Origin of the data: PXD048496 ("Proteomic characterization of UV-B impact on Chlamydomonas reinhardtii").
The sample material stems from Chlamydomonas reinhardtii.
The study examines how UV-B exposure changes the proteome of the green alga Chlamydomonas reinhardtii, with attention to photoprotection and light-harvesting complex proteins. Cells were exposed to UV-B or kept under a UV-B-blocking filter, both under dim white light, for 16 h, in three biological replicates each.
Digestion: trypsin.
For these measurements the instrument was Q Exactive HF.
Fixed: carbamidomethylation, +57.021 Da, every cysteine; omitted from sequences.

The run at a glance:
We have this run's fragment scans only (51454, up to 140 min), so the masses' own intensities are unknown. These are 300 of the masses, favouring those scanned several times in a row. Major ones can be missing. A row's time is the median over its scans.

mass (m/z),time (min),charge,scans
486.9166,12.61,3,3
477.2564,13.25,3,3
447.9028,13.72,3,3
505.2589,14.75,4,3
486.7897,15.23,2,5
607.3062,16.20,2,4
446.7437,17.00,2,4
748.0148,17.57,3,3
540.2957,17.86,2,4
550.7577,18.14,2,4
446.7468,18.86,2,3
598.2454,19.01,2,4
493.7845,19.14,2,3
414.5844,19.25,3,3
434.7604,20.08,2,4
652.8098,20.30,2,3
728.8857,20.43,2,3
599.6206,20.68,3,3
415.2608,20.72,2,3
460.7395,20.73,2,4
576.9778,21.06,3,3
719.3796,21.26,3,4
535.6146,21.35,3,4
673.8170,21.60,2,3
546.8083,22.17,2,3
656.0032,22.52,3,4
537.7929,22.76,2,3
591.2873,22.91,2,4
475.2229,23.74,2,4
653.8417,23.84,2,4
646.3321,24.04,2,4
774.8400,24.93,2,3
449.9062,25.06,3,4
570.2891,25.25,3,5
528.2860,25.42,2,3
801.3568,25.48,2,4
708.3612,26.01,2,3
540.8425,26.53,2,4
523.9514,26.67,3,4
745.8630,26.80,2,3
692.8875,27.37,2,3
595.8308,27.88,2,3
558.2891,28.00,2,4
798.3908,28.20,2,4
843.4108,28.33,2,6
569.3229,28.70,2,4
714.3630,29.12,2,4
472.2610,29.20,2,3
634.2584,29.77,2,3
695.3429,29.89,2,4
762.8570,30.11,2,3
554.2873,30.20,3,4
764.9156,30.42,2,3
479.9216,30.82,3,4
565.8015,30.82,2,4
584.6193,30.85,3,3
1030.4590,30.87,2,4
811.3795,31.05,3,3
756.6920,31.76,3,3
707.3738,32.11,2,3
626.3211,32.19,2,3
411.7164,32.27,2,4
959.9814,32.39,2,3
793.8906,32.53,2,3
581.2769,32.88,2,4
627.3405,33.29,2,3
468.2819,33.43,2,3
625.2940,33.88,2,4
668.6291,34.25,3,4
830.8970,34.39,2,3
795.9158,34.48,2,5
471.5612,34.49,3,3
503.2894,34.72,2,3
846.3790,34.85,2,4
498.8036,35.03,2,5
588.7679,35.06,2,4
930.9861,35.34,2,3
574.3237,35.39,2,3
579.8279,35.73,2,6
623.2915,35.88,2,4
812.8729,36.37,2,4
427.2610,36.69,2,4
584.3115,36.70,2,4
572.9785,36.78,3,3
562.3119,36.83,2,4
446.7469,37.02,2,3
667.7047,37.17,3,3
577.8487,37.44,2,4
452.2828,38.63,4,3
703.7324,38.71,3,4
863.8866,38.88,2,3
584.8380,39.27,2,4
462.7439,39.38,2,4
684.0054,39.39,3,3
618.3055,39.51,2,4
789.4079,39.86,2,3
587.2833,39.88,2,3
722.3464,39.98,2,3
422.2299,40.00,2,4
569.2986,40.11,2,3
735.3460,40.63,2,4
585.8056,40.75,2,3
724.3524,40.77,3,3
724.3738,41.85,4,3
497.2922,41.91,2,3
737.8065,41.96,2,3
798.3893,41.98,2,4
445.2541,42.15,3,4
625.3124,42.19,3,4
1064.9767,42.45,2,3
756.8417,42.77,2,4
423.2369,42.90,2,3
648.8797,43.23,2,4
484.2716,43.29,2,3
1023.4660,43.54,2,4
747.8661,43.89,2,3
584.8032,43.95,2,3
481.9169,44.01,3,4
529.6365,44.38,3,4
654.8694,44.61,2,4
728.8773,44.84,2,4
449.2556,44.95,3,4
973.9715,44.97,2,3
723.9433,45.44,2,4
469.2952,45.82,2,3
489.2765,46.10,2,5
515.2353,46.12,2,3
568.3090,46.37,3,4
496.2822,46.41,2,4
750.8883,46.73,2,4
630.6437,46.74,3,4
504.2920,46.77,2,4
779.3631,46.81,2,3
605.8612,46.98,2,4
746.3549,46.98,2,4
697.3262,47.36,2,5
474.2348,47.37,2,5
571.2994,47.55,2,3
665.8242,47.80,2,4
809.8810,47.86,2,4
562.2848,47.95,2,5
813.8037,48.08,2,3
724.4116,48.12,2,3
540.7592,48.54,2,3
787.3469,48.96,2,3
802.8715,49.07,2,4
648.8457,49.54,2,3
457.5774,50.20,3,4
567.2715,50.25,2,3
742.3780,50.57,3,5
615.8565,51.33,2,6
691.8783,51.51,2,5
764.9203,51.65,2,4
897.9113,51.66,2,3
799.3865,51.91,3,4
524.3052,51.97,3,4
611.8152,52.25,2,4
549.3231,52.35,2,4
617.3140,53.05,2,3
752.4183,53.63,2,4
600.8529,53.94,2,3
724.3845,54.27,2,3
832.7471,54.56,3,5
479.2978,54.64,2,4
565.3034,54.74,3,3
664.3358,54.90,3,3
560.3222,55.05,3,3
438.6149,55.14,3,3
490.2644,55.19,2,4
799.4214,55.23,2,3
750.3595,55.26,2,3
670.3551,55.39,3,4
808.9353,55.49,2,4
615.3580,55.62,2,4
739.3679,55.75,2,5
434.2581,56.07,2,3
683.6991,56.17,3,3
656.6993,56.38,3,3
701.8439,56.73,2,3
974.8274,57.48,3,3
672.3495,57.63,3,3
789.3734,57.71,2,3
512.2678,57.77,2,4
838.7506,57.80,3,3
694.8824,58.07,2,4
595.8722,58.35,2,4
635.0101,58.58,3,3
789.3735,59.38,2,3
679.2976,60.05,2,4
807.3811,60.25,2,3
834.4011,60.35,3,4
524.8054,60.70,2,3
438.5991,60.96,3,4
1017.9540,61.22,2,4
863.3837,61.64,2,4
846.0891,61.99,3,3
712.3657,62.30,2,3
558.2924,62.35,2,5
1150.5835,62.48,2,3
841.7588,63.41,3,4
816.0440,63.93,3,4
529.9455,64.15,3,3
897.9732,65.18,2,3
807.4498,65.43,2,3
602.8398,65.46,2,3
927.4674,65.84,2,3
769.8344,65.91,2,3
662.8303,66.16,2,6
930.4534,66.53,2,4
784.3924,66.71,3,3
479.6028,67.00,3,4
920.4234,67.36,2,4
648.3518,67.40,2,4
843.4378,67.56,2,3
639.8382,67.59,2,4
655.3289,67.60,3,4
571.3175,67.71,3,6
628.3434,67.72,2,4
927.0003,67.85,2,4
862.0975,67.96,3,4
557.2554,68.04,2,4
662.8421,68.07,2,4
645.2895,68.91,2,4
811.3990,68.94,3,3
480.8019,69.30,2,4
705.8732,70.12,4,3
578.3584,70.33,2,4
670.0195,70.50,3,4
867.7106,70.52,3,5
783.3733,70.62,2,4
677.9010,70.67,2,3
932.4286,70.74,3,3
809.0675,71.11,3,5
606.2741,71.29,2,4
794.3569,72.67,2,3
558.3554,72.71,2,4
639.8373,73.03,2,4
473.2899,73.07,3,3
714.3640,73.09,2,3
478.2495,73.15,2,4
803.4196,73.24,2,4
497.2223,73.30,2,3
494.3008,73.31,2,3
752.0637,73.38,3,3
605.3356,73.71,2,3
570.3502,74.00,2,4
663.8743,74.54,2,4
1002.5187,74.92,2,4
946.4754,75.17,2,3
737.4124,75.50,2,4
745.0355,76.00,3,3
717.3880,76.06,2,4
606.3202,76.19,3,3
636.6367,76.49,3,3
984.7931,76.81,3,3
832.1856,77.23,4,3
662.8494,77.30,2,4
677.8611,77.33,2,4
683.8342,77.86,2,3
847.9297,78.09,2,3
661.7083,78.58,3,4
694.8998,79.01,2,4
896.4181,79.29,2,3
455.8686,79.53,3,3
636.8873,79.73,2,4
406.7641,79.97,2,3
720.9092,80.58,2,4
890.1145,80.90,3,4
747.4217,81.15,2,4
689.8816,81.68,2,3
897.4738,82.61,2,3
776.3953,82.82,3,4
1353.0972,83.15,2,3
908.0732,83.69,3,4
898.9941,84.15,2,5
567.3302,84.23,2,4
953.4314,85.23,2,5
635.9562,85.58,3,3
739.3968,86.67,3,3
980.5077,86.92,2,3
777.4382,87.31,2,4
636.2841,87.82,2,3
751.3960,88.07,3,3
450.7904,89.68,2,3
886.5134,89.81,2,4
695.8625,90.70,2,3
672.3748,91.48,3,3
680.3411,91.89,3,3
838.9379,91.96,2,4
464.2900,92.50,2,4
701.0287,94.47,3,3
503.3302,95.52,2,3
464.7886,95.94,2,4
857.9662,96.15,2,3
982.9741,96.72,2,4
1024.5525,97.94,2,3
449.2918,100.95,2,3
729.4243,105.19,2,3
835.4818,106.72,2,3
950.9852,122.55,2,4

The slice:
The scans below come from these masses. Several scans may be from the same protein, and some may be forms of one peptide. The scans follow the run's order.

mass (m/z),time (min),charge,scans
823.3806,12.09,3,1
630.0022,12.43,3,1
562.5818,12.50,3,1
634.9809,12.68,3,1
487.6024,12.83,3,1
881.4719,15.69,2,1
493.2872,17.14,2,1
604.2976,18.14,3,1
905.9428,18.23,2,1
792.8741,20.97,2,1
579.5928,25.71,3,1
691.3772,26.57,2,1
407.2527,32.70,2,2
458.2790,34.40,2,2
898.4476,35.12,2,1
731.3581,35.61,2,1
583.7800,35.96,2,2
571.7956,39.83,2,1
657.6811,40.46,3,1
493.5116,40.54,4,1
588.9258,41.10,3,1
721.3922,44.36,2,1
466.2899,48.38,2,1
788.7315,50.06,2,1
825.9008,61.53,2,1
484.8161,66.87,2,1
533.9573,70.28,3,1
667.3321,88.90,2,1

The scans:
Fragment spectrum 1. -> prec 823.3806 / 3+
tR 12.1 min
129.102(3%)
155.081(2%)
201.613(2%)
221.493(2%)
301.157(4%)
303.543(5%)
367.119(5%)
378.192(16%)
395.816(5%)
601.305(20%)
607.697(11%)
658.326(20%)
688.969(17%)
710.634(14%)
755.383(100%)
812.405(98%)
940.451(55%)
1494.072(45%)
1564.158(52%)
Assigned peaks: 601.305: y7, 301.157: y7++, 658.326: y8, 755.383: y9, 378.192: y9++, 812.405: y10, 940.451: y12, 155.081: internal-GP
Proposed peptides:
* VKQEEGAEEGVEDGAGAGPGPSGAGGR (about even)

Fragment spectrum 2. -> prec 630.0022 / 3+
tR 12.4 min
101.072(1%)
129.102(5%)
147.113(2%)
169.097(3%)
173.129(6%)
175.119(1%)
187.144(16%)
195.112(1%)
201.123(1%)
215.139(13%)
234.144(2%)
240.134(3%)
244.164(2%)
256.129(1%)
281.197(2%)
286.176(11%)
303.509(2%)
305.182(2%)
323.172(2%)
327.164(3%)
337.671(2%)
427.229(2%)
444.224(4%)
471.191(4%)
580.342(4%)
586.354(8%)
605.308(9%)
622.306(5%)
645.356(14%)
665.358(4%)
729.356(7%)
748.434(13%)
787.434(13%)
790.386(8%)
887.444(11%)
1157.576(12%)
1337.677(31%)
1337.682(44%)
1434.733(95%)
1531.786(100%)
Assigned peaks: 147.113: y1, 234.144: y2, 305.182: y3, 645.356: y7, 787.434: y9, 1337.682: y15, 1434.733: y16, 1531.786: y17, 215.139: b2, 286.176: b3, 129.102: y1-H2O, 187.144: a2, 169.097: internal-AP, 195.112: internal-PP, 240.134: internal-AAP, 256.129: internal-PAS
Proposed peptides:
* TLAAPPPASSHAAAPAATASK (almost certain)

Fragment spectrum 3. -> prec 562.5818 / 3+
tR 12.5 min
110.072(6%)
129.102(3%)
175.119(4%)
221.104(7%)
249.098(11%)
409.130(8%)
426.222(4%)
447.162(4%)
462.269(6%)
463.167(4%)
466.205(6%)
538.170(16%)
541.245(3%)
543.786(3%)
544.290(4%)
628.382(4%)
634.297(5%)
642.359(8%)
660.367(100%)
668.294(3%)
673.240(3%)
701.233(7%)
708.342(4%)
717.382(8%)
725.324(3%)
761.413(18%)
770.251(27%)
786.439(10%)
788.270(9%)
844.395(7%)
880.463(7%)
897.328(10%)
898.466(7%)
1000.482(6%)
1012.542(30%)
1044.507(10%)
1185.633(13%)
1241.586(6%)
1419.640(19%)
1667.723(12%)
Assigned peaks: 175.119: y1, 462.269: y4, 660.367: y6, 761.413: y7, 898.466: y8, 249.098: b2, 409.130: b3, 538.170: b4, 701.233: b5, 788.270: b6, 463.167: b7++, 642.359: y6-H2O, 880.463: y8-H2O, 1419.640: y12-H2O, 770.251: b6-H2O, 221.104: a2, 673.240: a5, 110.072: Imm-H
Proposed peptides:
* (pyro)-QHCEYSHTPTSLSR (almost certain)

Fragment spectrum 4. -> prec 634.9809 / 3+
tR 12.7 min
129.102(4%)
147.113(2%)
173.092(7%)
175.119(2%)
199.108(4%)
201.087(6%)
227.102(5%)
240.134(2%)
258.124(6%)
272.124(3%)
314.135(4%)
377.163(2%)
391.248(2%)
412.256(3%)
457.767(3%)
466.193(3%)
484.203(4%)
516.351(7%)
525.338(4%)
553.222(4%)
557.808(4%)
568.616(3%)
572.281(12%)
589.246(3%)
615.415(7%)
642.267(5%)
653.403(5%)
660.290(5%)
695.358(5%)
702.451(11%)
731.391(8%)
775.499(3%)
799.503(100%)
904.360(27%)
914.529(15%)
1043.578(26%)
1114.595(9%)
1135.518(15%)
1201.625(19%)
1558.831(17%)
Assigned peaks: 147.113: y1, 516.351: y4, 615.415: y5, 702.451: y6, 799.503: y7, 914.529: y8, 457.767: y8++, 1043.578: y9, 1114.595: y10, 557.808: y10++, 1201.625: y11, 695.358: y13++, 201.087: b2, 129.102: y1-H2O, 391.248: y7-H2O++, 173.092: a2, 199.108: internal-EP-CO, 227.102: internal-EP, 314.135: internal-PES, 412.256: internal-PSVK, 525.338: internal-PSVKL, 589.246: internal-PESSTS
Proposed peptides:
* AEPESSTSAEDPSVKLQK (almost certain)

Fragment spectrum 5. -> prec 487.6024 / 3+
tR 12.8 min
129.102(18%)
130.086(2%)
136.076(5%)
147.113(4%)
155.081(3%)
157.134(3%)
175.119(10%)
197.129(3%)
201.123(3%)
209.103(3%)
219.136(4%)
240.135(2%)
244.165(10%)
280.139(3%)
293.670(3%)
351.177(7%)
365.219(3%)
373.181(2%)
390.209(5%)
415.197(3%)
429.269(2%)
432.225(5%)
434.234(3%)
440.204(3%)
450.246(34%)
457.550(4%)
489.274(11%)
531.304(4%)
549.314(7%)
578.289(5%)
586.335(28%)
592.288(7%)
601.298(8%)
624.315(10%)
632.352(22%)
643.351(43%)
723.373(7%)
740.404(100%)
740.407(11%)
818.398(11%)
Assigned peaks: 175.119: y1, 390.209: y3, 489.274: y4, 586.335: y5, 293.670: y5++, 643.351: y6, 740.404: y7, 209.103: b2, 280.139: b3, 351.177: b4, 450.246: b5, 549.314: b6, 373.181: y3-NH3, 723.373: y7-NH3, 531.304: b6-H2O, 632.352: b7-H2O, 155.081: internal-PG, 197.129: internal-PV, 201.123: internal-VT
Proposed peptides:
* HAAAVVTAPGPVSQR (almost certain)

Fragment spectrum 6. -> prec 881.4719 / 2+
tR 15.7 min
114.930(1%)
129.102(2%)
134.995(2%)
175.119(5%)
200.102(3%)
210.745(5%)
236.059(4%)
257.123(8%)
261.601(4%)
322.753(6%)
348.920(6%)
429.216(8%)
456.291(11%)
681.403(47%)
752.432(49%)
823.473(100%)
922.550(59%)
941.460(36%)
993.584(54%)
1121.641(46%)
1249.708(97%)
Assigned peaks: 175.119: y1, 456.291: y4, 681.403: y7, 752.432: y8, 823.473: y9, 922.550: y10, 993.584: y11, 1121.641: y12, 1249.708: y13, 257.123: b4, 200.102: internal-AQ
Proposed peptides:
* GGAAQQQQAVAAGPAPALR (almost certain)

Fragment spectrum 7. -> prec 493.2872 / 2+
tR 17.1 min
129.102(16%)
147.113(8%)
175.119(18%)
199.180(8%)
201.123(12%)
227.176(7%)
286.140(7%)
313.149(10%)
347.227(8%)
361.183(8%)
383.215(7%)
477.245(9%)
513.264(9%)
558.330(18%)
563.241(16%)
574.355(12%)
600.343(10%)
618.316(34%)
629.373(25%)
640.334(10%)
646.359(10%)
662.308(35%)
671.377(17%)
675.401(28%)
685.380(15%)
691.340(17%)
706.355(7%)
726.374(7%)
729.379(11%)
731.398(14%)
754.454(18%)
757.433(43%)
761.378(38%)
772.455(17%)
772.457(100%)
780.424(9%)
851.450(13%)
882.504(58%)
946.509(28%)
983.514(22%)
Assigned peaks: 147.113: y1, 347.227: y3, 574.355: y5, 675.401: y6, 772.457: y7, 726.374: b7, 129.102: y1-H2O, 754.454: y7-H2O, 313.149: internal-NPT, 513.264: internal-PTNIS
Proposed peptides:
* VNPTNISLK (almost certain)

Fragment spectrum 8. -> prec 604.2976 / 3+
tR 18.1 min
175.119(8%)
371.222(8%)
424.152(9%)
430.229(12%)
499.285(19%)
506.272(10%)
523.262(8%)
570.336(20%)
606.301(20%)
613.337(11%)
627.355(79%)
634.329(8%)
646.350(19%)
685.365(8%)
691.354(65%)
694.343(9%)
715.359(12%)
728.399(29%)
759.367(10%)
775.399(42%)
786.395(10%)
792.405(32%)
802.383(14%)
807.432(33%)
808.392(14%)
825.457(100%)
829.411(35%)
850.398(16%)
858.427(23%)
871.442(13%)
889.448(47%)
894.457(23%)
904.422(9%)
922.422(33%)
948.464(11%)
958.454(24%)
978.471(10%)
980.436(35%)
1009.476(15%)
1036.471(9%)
Assigned peaks: 175.119: y1, 506.272: y4, 634.329: y6, 691.354: y7, 792.405: y8, 889.448: y9, 1036.471: y10, 499.285: b4, 646.350: b5, 775.399: b6, 922.422: b7, 570.336: y6-CH4SO, 627.355: y7-CH4SO, 728.399: y8-CH4SO, 825.457: y9-CH4SO, 871.442: y9-H2O, 858.427: b7-CH4SO, 904.422: b7-H2O, 424.152: internal-FEM(ox)
Proposed peptides:
* KEQIFEM(ox)PTGGAAIM(ox)R (almost certain)

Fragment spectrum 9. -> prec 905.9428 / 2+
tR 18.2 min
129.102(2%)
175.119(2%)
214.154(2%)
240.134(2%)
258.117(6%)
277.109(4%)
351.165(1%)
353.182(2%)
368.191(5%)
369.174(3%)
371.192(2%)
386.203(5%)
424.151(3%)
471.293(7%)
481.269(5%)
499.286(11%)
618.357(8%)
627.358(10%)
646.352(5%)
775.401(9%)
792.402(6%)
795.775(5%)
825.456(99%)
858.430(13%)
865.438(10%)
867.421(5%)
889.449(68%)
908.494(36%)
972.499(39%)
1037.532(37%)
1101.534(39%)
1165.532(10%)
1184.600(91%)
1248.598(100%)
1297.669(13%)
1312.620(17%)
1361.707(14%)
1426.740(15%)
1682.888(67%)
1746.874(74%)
The same neutral mass as scan 8, in a different charge state and at about the same time. Recurring here: that scan's b4, b5, b6, y1, y8 and y9.
Assigned peaks: 175.119: y1, 792.402: y8, 889.449: y9, 1165.532: y11, 386.203: b3, 499.286: b4, 646.352: b5, 775.401: b6, 627.358: y7-CH4SO, 825.456: y9-CH4SO, 1101.534: y11-CH4SO, 1248.598: y12-CH4SO, 240.134: b2-H2O, 368.191: b3-H2O, 369.174: b3-NH3, 858.430: b7-CH4SO, 471.293: a4, 618.357: a5
Proposed peptides:
* KEQIFEM(ox)PTGGAAIM(ox)R (highly likely)

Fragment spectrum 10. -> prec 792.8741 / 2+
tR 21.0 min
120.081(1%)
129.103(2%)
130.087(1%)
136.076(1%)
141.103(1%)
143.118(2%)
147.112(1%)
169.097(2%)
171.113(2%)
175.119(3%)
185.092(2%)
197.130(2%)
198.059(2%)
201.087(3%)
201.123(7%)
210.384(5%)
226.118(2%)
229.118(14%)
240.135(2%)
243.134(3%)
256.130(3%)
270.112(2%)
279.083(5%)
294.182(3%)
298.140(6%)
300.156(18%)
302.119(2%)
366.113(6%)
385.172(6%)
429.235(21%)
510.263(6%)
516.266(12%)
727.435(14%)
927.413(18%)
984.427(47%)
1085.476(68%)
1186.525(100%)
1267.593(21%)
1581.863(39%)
Assigned peaks: 147.112: y1, 294.182: y2, 927.413: y9, 984.427: y10, 1085.476: y11, 1186.525: y12, 229.118: b2, 300.156: b3, 129.103: y1-H2O, 130.087: y1-NH3, 1267.593: y13-H2O, 201.123: a2, 143.118: internal-AV-CO, 171.113: internal-AV, 120.081: Imm-F
Proposed peptides:
* DLAVTTGGSGSESEFK (almost certain)

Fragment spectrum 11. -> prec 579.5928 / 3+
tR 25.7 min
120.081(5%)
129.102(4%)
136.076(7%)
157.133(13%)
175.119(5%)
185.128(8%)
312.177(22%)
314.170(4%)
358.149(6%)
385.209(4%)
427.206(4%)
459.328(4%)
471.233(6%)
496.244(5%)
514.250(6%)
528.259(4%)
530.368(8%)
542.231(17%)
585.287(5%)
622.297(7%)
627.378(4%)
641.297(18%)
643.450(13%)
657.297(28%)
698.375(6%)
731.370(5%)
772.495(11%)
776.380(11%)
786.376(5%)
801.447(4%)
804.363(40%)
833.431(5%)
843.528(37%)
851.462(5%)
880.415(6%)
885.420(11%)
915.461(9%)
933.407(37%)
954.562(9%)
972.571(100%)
Assigned peaks: 175.119: y1, 312.177: y2, 427.206: y3, 542.231: y4, 641.297: y5, 358.149: b3, 471.233: b4, 528.259: b5, 657.297: b6, 804.363: b7, 933.407: b8, 120.081: Imm-F, 136.076: Imm-Y
Proposed peptides:
* HGYIGEFEYVDDHR (almost certain)
Likely interfering peptide: AIEAELAALKK [z=2] - 185.128: b2, 314.170: b3, 385.209: b4, 459.328: y4, 514.250: b5, 530.368: y5, 643.450: y6, 698.375: b7, 772.495: y7, 843.528: y8, 972.571: y9

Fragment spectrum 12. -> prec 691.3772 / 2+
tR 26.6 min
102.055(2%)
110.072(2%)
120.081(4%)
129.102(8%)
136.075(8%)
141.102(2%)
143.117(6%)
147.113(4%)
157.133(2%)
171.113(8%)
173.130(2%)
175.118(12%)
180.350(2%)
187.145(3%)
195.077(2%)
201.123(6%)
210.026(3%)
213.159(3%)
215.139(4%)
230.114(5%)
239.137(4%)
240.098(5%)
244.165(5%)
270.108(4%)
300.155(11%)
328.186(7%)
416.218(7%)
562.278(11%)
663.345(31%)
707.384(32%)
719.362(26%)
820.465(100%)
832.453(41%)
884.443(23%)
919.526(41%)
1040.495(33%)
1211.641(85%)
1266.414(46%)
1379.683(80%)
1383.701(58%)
Assigned peaks: 175.118: y1, 707.384: y5, 820.465: y6, 919.526: y7, 1211.641: y9, 171.113: b2, 300.155: b3, 143.117: a2, 213.159: internal-VL, 102.055: Imm-E, 120.081: Imm-F, 136.075: Imm-Y
Proposed peptides:
* AVEYVLKEQFR (almost certain)

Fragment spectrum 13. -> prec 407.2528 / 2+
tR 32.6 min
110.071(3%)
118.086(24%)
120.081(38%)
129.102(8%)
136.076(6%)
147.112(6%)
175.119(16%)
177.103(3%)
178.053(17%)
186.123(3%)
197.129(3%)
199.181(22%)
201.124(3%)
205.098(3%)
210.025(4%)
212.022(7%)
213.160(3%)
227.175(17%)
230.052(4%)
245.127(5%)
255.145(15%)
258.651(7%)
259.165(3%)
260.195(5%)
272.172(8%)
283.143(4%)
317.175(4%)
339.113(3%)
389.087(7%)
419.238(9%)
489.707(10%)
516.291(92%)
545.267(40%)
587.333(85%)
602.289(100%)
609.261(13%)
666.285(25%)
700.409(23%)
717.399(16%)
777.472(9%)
Assigned peaks: 175.119: y1, 272.172: y2, 419.238: y3, 516.291: y4, 258.651: y4++, 587.333: y5, 700.409: y6, 227.175: b2, 255.145: y2-NH3, 199.181: a2, 245.127: internal-PF, 120.081: Imm-F
Proposed peptides:
* LLAPFPR (almost certain)

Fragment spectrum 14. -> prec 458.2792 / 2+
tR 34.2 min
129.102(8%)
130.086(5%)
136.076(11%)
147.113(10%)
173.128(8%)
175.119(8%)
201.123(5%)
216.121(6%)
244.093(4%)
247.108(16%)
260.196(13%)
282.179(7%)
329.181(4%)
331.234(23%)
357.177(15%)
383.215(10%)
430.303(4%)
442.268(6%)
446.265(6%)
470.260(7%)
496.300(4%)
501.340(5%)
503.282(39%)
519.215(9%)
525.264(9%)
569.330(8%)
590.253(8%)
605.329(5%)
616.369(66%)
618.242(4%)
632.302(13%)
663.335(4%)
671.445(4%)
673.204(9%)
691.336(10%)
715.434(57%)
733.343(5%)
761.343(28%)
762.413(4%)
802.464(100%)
Assigned peaks: 147.113: y1, 260.196: y2, 331.234: y3, 446.265: y4, 503.282: y5, 616.369: y6, 715.434: y7, 802.464: y8, 201.123: b2, 129.102: y1-H2O, 130.086: y1-NH3, 282.179: b3-H2O, 173.128: a2, 244.093: internal-GDA, 357.177: internal-LGDA
Proposed peptides:
* ISVLGDALK (almost certain)

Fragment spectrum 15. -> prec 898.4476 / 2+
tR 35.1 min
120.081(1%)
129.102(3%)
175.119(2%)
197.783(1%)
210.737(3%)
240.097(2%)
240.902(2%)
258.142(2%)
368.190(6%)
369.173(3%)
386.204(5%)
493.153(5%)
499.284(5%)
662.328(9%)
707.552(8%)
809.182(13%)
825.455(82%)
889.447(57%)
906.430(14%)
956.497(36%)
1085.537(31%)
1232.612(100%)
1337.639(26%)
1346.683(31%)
Assigned peaks: 175.119: y1, 889.447: y9, 258.142: b2, 386.204: b3, 499.284: b4, 906.430: b7, 825.455: y9-CH4SO, 956.497: y10-CH4SO, 1085.537: y11-CH4SO, 368.190: b3-H2O, 369.173: b3-NH3, 120.081: Imm-F
Proposed peptides:
* KEQIFEMPTGGAAIM(ox)R isolated at M+1 (highly likely)

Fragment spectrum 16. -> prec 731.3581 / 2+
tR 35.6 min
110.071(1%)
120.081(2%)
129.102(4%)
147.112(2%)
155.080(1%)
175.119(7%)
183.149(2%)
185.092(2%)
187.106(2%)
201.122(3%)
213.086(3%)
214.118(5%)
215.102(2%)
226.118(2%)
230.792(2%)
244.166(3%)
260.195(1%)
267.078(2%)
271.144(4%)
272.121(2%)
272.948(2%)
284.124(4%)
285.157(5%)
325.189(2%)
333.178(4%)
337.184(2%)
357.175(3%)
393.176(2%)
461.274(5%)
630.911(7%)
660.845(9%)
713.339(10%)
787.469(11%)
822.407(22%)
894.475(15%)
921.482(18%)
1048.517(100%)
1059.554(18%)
Assigned peaks: 175.119: y1, 1048.517: y9, 214.118: b3, 285.157: b4, 155.080: internal-PG, 284.124: internal-EPG, 325.189: internal-PGVA, 357.175: internal-GVAE
Proposed peptides:
* AAAAEPGVAEYWAR (less likely)

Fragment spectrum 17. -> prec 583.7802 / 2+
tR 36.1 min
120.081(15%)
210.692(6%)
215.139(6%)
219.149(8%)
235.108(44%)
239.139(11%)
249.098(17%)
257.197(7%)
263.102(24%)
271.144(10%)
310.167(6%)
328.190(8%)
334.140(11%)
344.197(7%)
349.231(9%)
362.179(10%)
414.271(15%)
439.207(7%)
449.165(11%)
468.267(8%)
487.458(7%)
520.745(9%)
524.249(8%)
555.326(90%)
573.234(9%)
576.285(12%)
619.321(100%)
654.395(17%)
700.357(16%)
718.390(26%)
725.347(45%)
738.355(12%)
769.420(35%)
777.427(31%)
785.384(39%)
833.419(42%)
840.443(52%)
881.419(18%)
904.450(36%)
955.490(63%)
Assigned peaks: 619.321: y5, 310.167: y5++, 718.390: y6, 833.419: y7, 904.450: y8, 263.102: b2, 334.140: b3, 449.165: b4, 555.326: y5-CH4SO, 654.395: y6-CH4SO, 769.420: y7-CH4SO, 235.108: a2, 120.081: Imm-F
Proposed peptides:
* DFADVPM(ox)LSR (highly likely)

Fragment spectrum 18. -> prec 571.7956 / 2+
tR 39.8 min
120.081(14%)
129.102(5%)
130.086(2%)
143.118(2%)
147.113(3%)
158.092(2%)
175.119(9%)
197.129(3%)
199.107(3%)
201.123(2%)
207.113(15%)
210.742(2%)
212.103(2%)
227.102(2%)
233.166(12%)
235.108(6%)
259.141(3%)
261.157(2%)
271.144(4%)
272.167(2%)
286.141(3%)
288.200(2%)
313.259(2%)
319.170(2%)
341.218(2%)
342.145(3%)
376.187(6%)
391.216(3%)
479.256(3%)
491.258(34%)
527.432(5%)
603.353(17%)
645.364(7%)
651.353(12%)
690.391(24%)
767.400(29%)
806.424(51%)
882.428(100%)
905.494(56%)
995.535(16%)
Assigned peaks: 175.119: y1, 491.258: y5, 767.400: y7, 882.428: y8, 995.535: y9, 261.157: b2, 376.187: b3, 158.092: y1-NH3, 259.141: y2-NH3, 233.166: a2, 120.081: Imm-F
Proposed peptides:
* FLDYLGSATR (almost certain)

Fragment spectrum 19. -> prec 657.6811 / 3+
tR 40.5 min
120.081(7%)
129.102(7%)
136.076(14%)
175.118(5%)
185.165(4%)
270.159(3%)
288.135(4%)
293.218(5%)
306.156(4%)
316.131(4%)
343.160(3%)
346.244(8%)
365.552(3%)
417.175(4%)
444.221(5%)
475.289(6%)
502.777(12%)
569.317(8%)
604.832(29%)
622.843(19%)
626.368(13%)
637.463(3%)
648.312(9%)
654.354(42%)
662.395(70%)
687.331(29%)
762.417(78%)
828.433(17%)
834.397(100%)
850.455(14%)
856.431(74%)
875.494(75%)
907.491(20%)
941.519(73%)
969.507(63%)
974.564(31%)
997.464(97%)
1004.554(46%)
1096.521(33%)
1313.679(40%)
Assigned peaks: 346.244: y3, 475.289: y4, 762.417: y6, 875.494: y7, 974.564: y8, 569.317: y9++, 687.331: b6, 834.397: b7, 997.464: b8, 1096.521: b9, 129.102: y1-H2O, 288.135: internal-TW, 316.131: internal-WE, 417.175: internal-TWE, 120.081: Imm-F, 136.076: Imm-Y
Proposed peptides:
* KAQTEEFYVITWEAKK (highly likely)

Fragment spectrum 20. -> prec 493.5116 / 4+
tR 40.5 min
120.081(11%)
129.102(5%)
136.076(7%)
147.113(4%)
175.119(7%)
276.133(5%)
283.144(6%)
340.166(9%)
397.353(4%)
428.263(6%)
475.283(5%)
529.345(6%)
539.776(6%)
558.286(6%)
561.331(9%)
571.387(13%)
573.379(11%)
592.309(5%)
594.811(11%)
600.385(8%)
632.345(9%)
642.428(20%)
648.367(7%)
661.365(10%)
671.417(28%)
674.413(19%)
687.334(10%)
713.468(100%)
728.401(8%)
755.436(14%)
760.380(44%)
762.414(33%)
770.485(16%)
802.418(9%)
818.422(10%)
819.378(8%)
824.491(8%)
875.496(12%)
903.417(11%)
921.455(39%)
Same neutral mass as scan 19, in a different charge state and at about the same time. Shared peaks include scan 19's b6, y4, y6 and y7.
Assigned peaks: 147.113: y1, 475.283: y4, 661.365: y5, 762.414: y6, 875.496: y7, 558.286: b5, 687.334: b6, 129.102: y1-H2O, 120.081: Imm-F, 136.076: Imm-Y
Proposed peptides:
* KAQTEEFYVITWEAKK (highly likely)

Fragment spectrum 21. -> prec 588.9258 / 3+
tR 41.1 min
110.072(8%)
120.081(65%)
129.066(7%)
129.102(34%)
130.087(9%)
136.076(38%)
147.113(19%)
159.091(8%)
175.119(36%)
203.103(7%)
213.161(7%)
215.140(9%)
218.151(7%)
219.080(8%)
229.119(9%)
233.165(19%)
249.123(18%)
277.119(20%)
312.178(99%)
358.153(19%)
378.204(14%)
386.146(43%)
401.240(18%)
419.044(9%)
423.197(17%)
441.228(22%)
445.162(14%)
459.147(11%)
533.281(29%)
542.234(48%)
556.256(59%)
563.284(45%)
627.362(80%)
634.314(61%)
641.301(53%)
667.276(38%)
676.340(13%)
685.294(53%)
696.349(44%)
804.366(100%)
Relative to scan 11, this peptide measures about 28.00 Da heavier. The peaks in common include scan 11's y1, y2, y4 and y5. Moved by the same mass: that scan's b3 to 386.146, b5 to 556.256, b6 to 685.294.
Assigned peaks: 175.119: y1, 312.178: y2, 542.234: y4, 641.301: y5, 804.366: y6, 386.146: b3, 556.256: b5, 685.294: b6, 667.276: b6-H2O, 358.153: a3, 249.123: internal-EF-CO, 277.119: internal-EF, 110.072: Imm-H, 120.081: Imm-F, 136.076: Imm-Y
Proposed peptides:
* (fo)-HGYIGEFEYVDDHR (highly likely)

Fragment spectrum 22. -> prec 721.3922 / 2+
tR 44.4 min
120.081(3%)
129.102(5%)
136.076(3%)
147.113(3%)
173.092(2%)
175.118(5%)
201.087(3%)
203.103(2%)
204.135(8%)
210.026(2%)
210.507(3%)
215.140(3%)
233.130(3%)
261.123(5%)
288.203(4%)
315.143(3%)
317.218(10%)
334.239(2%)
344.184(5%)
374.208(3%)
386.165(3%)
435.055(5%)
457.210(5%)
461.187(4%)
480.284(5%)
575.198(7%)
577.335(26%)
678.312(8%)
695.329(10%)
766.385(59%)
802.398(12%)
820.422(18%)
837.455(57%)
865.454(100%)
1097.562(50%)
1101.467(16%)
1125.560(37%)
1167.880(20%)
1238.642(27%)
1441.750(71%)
Assigned peaks: 147.113: y1, 204.135: y2, 317.218: y3, 480.284: y4, 577.335: y5, 766.385: b7, 865.454: b8, 1125.560: b10, 1238.642: b11, 129.102: y1-H2O, 678.312: b6-NH3, 837.455: a8, 233.130: internal-PY-CO, 261.123: internal-PY, 374.208: internal-PYL, 136.076: Imm-Y
Proposed peptides:
* (pyro)-QRDQLAAVPYLGK (almost certain)

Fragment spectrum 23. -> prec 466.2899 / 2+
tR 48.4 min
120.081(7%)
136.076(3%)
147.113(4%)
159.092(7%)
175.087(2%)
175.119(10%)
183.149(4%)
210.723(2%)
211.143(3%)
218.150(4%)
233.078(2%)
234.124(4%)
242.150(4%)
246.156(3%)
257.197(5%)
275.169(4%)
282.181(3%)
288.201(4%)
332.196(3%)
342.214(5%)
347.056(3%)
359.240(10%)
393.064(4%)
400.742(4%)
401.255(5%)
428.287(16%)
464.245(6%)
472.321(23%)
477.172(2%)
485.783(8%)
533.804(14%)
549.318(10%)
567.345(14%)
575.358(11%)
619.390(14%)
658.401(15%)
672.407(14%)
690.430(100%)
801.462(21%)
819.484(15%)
Assigned peaks: 175.119: y1, 288.201: y2, 359.240: y3, 472.321: y4, 619.390: y5, 690.430: y6, 242.150: b2, 342.214: y3-NH3, 801.462: y7-NH3, 332.196: internal-AFL, 120.081: Imm-F
Proposed peptides:
* LQAFLALR (almost certain)

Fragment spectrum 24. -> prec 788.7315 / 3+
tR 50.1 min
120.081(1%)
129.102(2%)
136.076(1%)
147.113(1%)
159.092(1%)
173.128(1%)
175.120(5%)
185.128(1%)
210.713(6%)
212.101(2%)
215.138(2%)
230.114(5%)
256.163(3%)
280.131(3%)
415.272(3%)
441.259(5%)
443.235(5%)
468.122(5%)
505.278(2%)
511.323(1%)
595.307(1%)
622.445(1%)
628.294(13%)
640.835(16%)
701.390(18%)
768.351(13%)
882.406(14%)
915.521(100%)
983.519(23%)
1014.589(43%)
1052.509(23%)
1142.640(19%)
Assigned peaks: 175.120: y1, 701.390: y6, 915.521: y8, 1014.589: y9, 1142.640: y10, 230.114: b2, 212.101: b2-H2O, 185.128: internal-IA, 215.138: internal-TL, 120.081: Imm-F
Proposed peptides:
* TQEGFQTAGNSTQVTLNEIAVR (highly likely)

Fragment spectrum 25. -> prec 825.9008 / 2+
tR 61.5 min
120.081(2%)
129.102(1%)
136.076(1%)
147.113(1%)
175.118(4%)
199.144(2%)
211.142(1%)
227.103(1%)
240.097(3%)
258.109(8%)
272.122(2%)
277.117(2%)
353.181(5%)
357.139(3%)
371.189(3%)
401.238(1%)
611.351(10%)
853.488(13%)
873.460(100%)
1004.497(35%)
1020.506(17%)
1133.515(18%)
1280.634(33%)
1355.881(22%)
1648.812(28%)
Assigned peaks: 175.118: y1, 873.460: y9, 1004.497: y10, 1280.634: y12, 258.109: b2, 371.189: b3, 240.097: b2-H2O, 353.181: b3-H2O, 277.117: internal-FE, 120.081: Imm-F
Proposed peptides:
* EQIFEMPTGGAAIMR (highly likely)

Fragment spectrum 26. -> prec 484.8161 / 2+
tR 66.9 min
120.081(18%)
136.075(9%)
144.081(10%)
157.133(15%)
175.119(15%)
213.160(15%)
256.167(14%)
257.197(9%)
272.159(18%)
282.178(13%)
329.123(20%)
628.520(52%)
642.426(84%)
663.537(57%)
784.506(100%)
Assigned peaks: 175.119: y1, 642.426: y6, 784.506: y8, 256.167: b3, 157.133: a2, 213.160: internal-VL
Proposed peptides:
* ALAAVLAALR (highly likely)

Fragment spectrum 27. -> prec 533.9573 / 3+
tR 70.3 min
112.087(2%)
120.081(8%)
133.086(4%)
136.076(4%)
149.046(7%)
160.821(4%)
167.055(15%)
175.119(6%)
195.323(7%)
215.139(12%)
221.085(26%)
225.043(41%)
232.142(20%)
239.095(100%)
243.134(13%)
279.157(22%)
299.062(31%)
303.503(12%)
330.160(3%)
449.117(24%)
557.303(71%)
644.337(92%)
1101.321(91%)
Assigned peaks: 175.119: y1, 232.142: y2, 557.303: y5, 279.157: y5++, 644.337: y6, 243.134: b2, 215.139: a2, 112.087: Imm-R-NH3
Proposed peptides:
* LELSELTAVSPLDGR (highly likely)

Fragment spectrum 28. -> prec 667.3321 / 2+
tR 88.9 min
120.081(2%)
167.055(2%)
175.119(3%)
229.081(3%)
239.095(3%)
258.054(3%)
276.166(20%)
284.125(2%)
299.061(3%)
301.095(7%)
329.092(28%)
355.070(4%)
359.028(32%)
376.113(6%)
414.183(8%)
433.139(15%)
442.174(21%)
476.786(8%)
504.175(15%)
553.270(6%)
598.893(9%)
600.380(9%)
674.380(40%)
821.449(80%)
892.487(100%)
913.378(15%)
Assigned peaks: 175.119: y1, 276.166: y2, 674.380: y6, 821.449: y7, 892.487: y8, 258.054: b2, 329.092: b3, 442.174: b4, 301.095: a3, 414.183: a4, 120.081: Imm-F
Proposed peptides:
* CN(-nh3)ALAFGLIDTR (more likely than not)

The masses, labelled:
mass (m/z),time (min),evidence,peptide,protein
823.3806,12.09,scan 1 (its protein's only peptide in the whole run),VKQEEGAEEGVEDGAGAGPGPSGAGGR (uncertain),"Cwf19-like C-terminal domain-containing protein (A0A2K3CRT7), if the peptide is right (rests on one peptide)"
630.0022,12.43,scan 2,TLAAPPPASSHAAAPAATASK,Adenylosuccinate lyase (A0A2K3CZ88)
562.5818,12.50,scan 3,(pyro)-QHCEYSHTPTSLSR,CHLREDRAFT_190403
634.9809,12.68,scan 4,AEPESSTSAEDPSVKLQK,Cyanobacterial aminoacyl-tRNA synthetase CAAD domain-containing protein (A8IAW5)
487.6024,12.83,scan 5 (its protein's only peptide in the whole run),HAAAVVTAPGPVSQR,Uncharacterized protein (A8I1R6) (rests on one peptide)
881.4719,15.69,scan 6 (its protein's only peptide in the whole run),GGAAQQQQAVAAGPAPALR,non-specific serine/threonine protein kinase (A0A2K3CTH4) (rests on one peptide)
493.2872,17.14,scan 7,VNPTNISLK,Translation initiation factor eIF2B subunit alpha (A0A2K3CW67)
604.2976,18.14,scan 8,KEQIFEM(ox)PTGGAAIM(ox)R,psaD
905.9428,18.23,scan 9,KEQIFEM(ox)PTGGAAIM(ox)R,psaD
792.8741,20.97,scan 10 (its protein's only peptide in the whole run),DLAVTTGGSGSESEFK,WD repeat-containing protein 75 second beta-propeller domain-containing protein (A0A2K3DTS3) (rests on one peptide)
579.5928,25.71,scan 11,HGYIGEFEYVDDHR,Uncharacterized protein (A8JE07)
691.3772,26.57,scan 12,AVEYVLKEQFR,Adenylosuccinate lyase (A0A2K3CZ88)
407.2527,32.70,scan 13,LLAPFPR,Nucleolar complex protein 2 (A0A2K3DE77)
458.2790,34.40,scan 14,ISVLGDALK,Uncharacterized protein (A8JE07)
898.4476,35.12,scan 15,KEQIFEMPTGGAAIM(ox)R isolated at M+1,psaD
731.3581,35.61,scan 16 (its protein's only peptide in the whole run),AAAAEPGVAEYWAR (only a guess),"Regulator of microtubule dynamics protein 1 (A8HQ12), if the peptide is right (rests on one peptide)"
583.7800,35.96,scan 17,DFADVPM(ox)LSR,Adenylosuccinate lyase (A0A2K3CZ88)
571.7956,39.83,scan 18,FLDYLGSATR,CHLREDRAFT_190403
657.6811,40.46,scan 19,KAQTEEFYVITWEAKK,psaD
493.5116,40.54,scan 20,KAQTEEFYVITWEAKK,psaD
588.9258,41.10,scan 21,(fo)-HGYIGEFEYVDDHR,Uncharacterized protein (A8JE07)
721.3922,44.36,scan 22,(pyro)-QRDQLAAVPYLGK,Adenylosuccinate lyase (A0A2K3CZ88)
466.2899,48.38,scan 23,LQAFLALR,Nucleolar complex protein 2 (A0A2K3DE77)
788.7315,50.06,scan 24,TQEGFQTAGNSTQVTLNEIAVR,Translation initiation factor eIF2B subunit alpha (A0A2K3CW67)
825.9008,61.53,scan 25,EQIFEMPTGGAAIMR,psaD
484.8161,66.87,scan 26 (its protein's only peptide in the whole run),ALAAVLAALR,Uncharacterized protein (A0A2K3CWC1) (rests on one peptide)
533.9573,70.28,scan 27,LELSELTAVSPLDGR,Adenylosuccinate lyase (A0A2K3CZ88)
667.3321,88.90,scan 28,CN(-nh3)ALAFGLIDTR (uncertain),"Uncharacterized protein (A8JBX4), if the peptide is right"

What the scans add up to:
- Scans 2, 12, 17, 22 and 27: 5 peptides of Adenylosuccinate lyase (CHLRE_13g565450v5, A0A2K3CZ88). These scans cover residues 41-76, 158-168, 223-232 and 257-269 of its 523 residues.
- Scans 3 and 18: 2 peptides of Mitochondrial cardiolipin hydrolase (CHLREDRAFT_190403, A8IW99). These scans cover residues 82-105 of its 223 residues.
- Scans 7 and 24: 2 peptides of Translation initiation factor eIF2B subunit alpha (CHLRE_16g687518v5, A0A2K3CW67). These scans cover residues 18-39 and 90-98 of its 335 residues.
- Scans 8, 9, 15, 19, 20 and 25: 3 peptides of Photosystem I reaction center subunit II, chloroplastic (psaD, Q39615). These scans cover residues 77-107 of its 196 residues.
- Scans 11, 14 and 21: 2 peptides of Uncharacterized protein (CHLRE_05g234637v5, A8JE07). These scans cover residues 4-12 and 44-57 of its 130 residues.
- Scans 13 and 23: 2 peptides of Nucleolar complex protein 2 (CHLRE_09g391652v5, A0A2K3DE77). These scans cover residues 443-449 and 471-478 of its 1044 residues.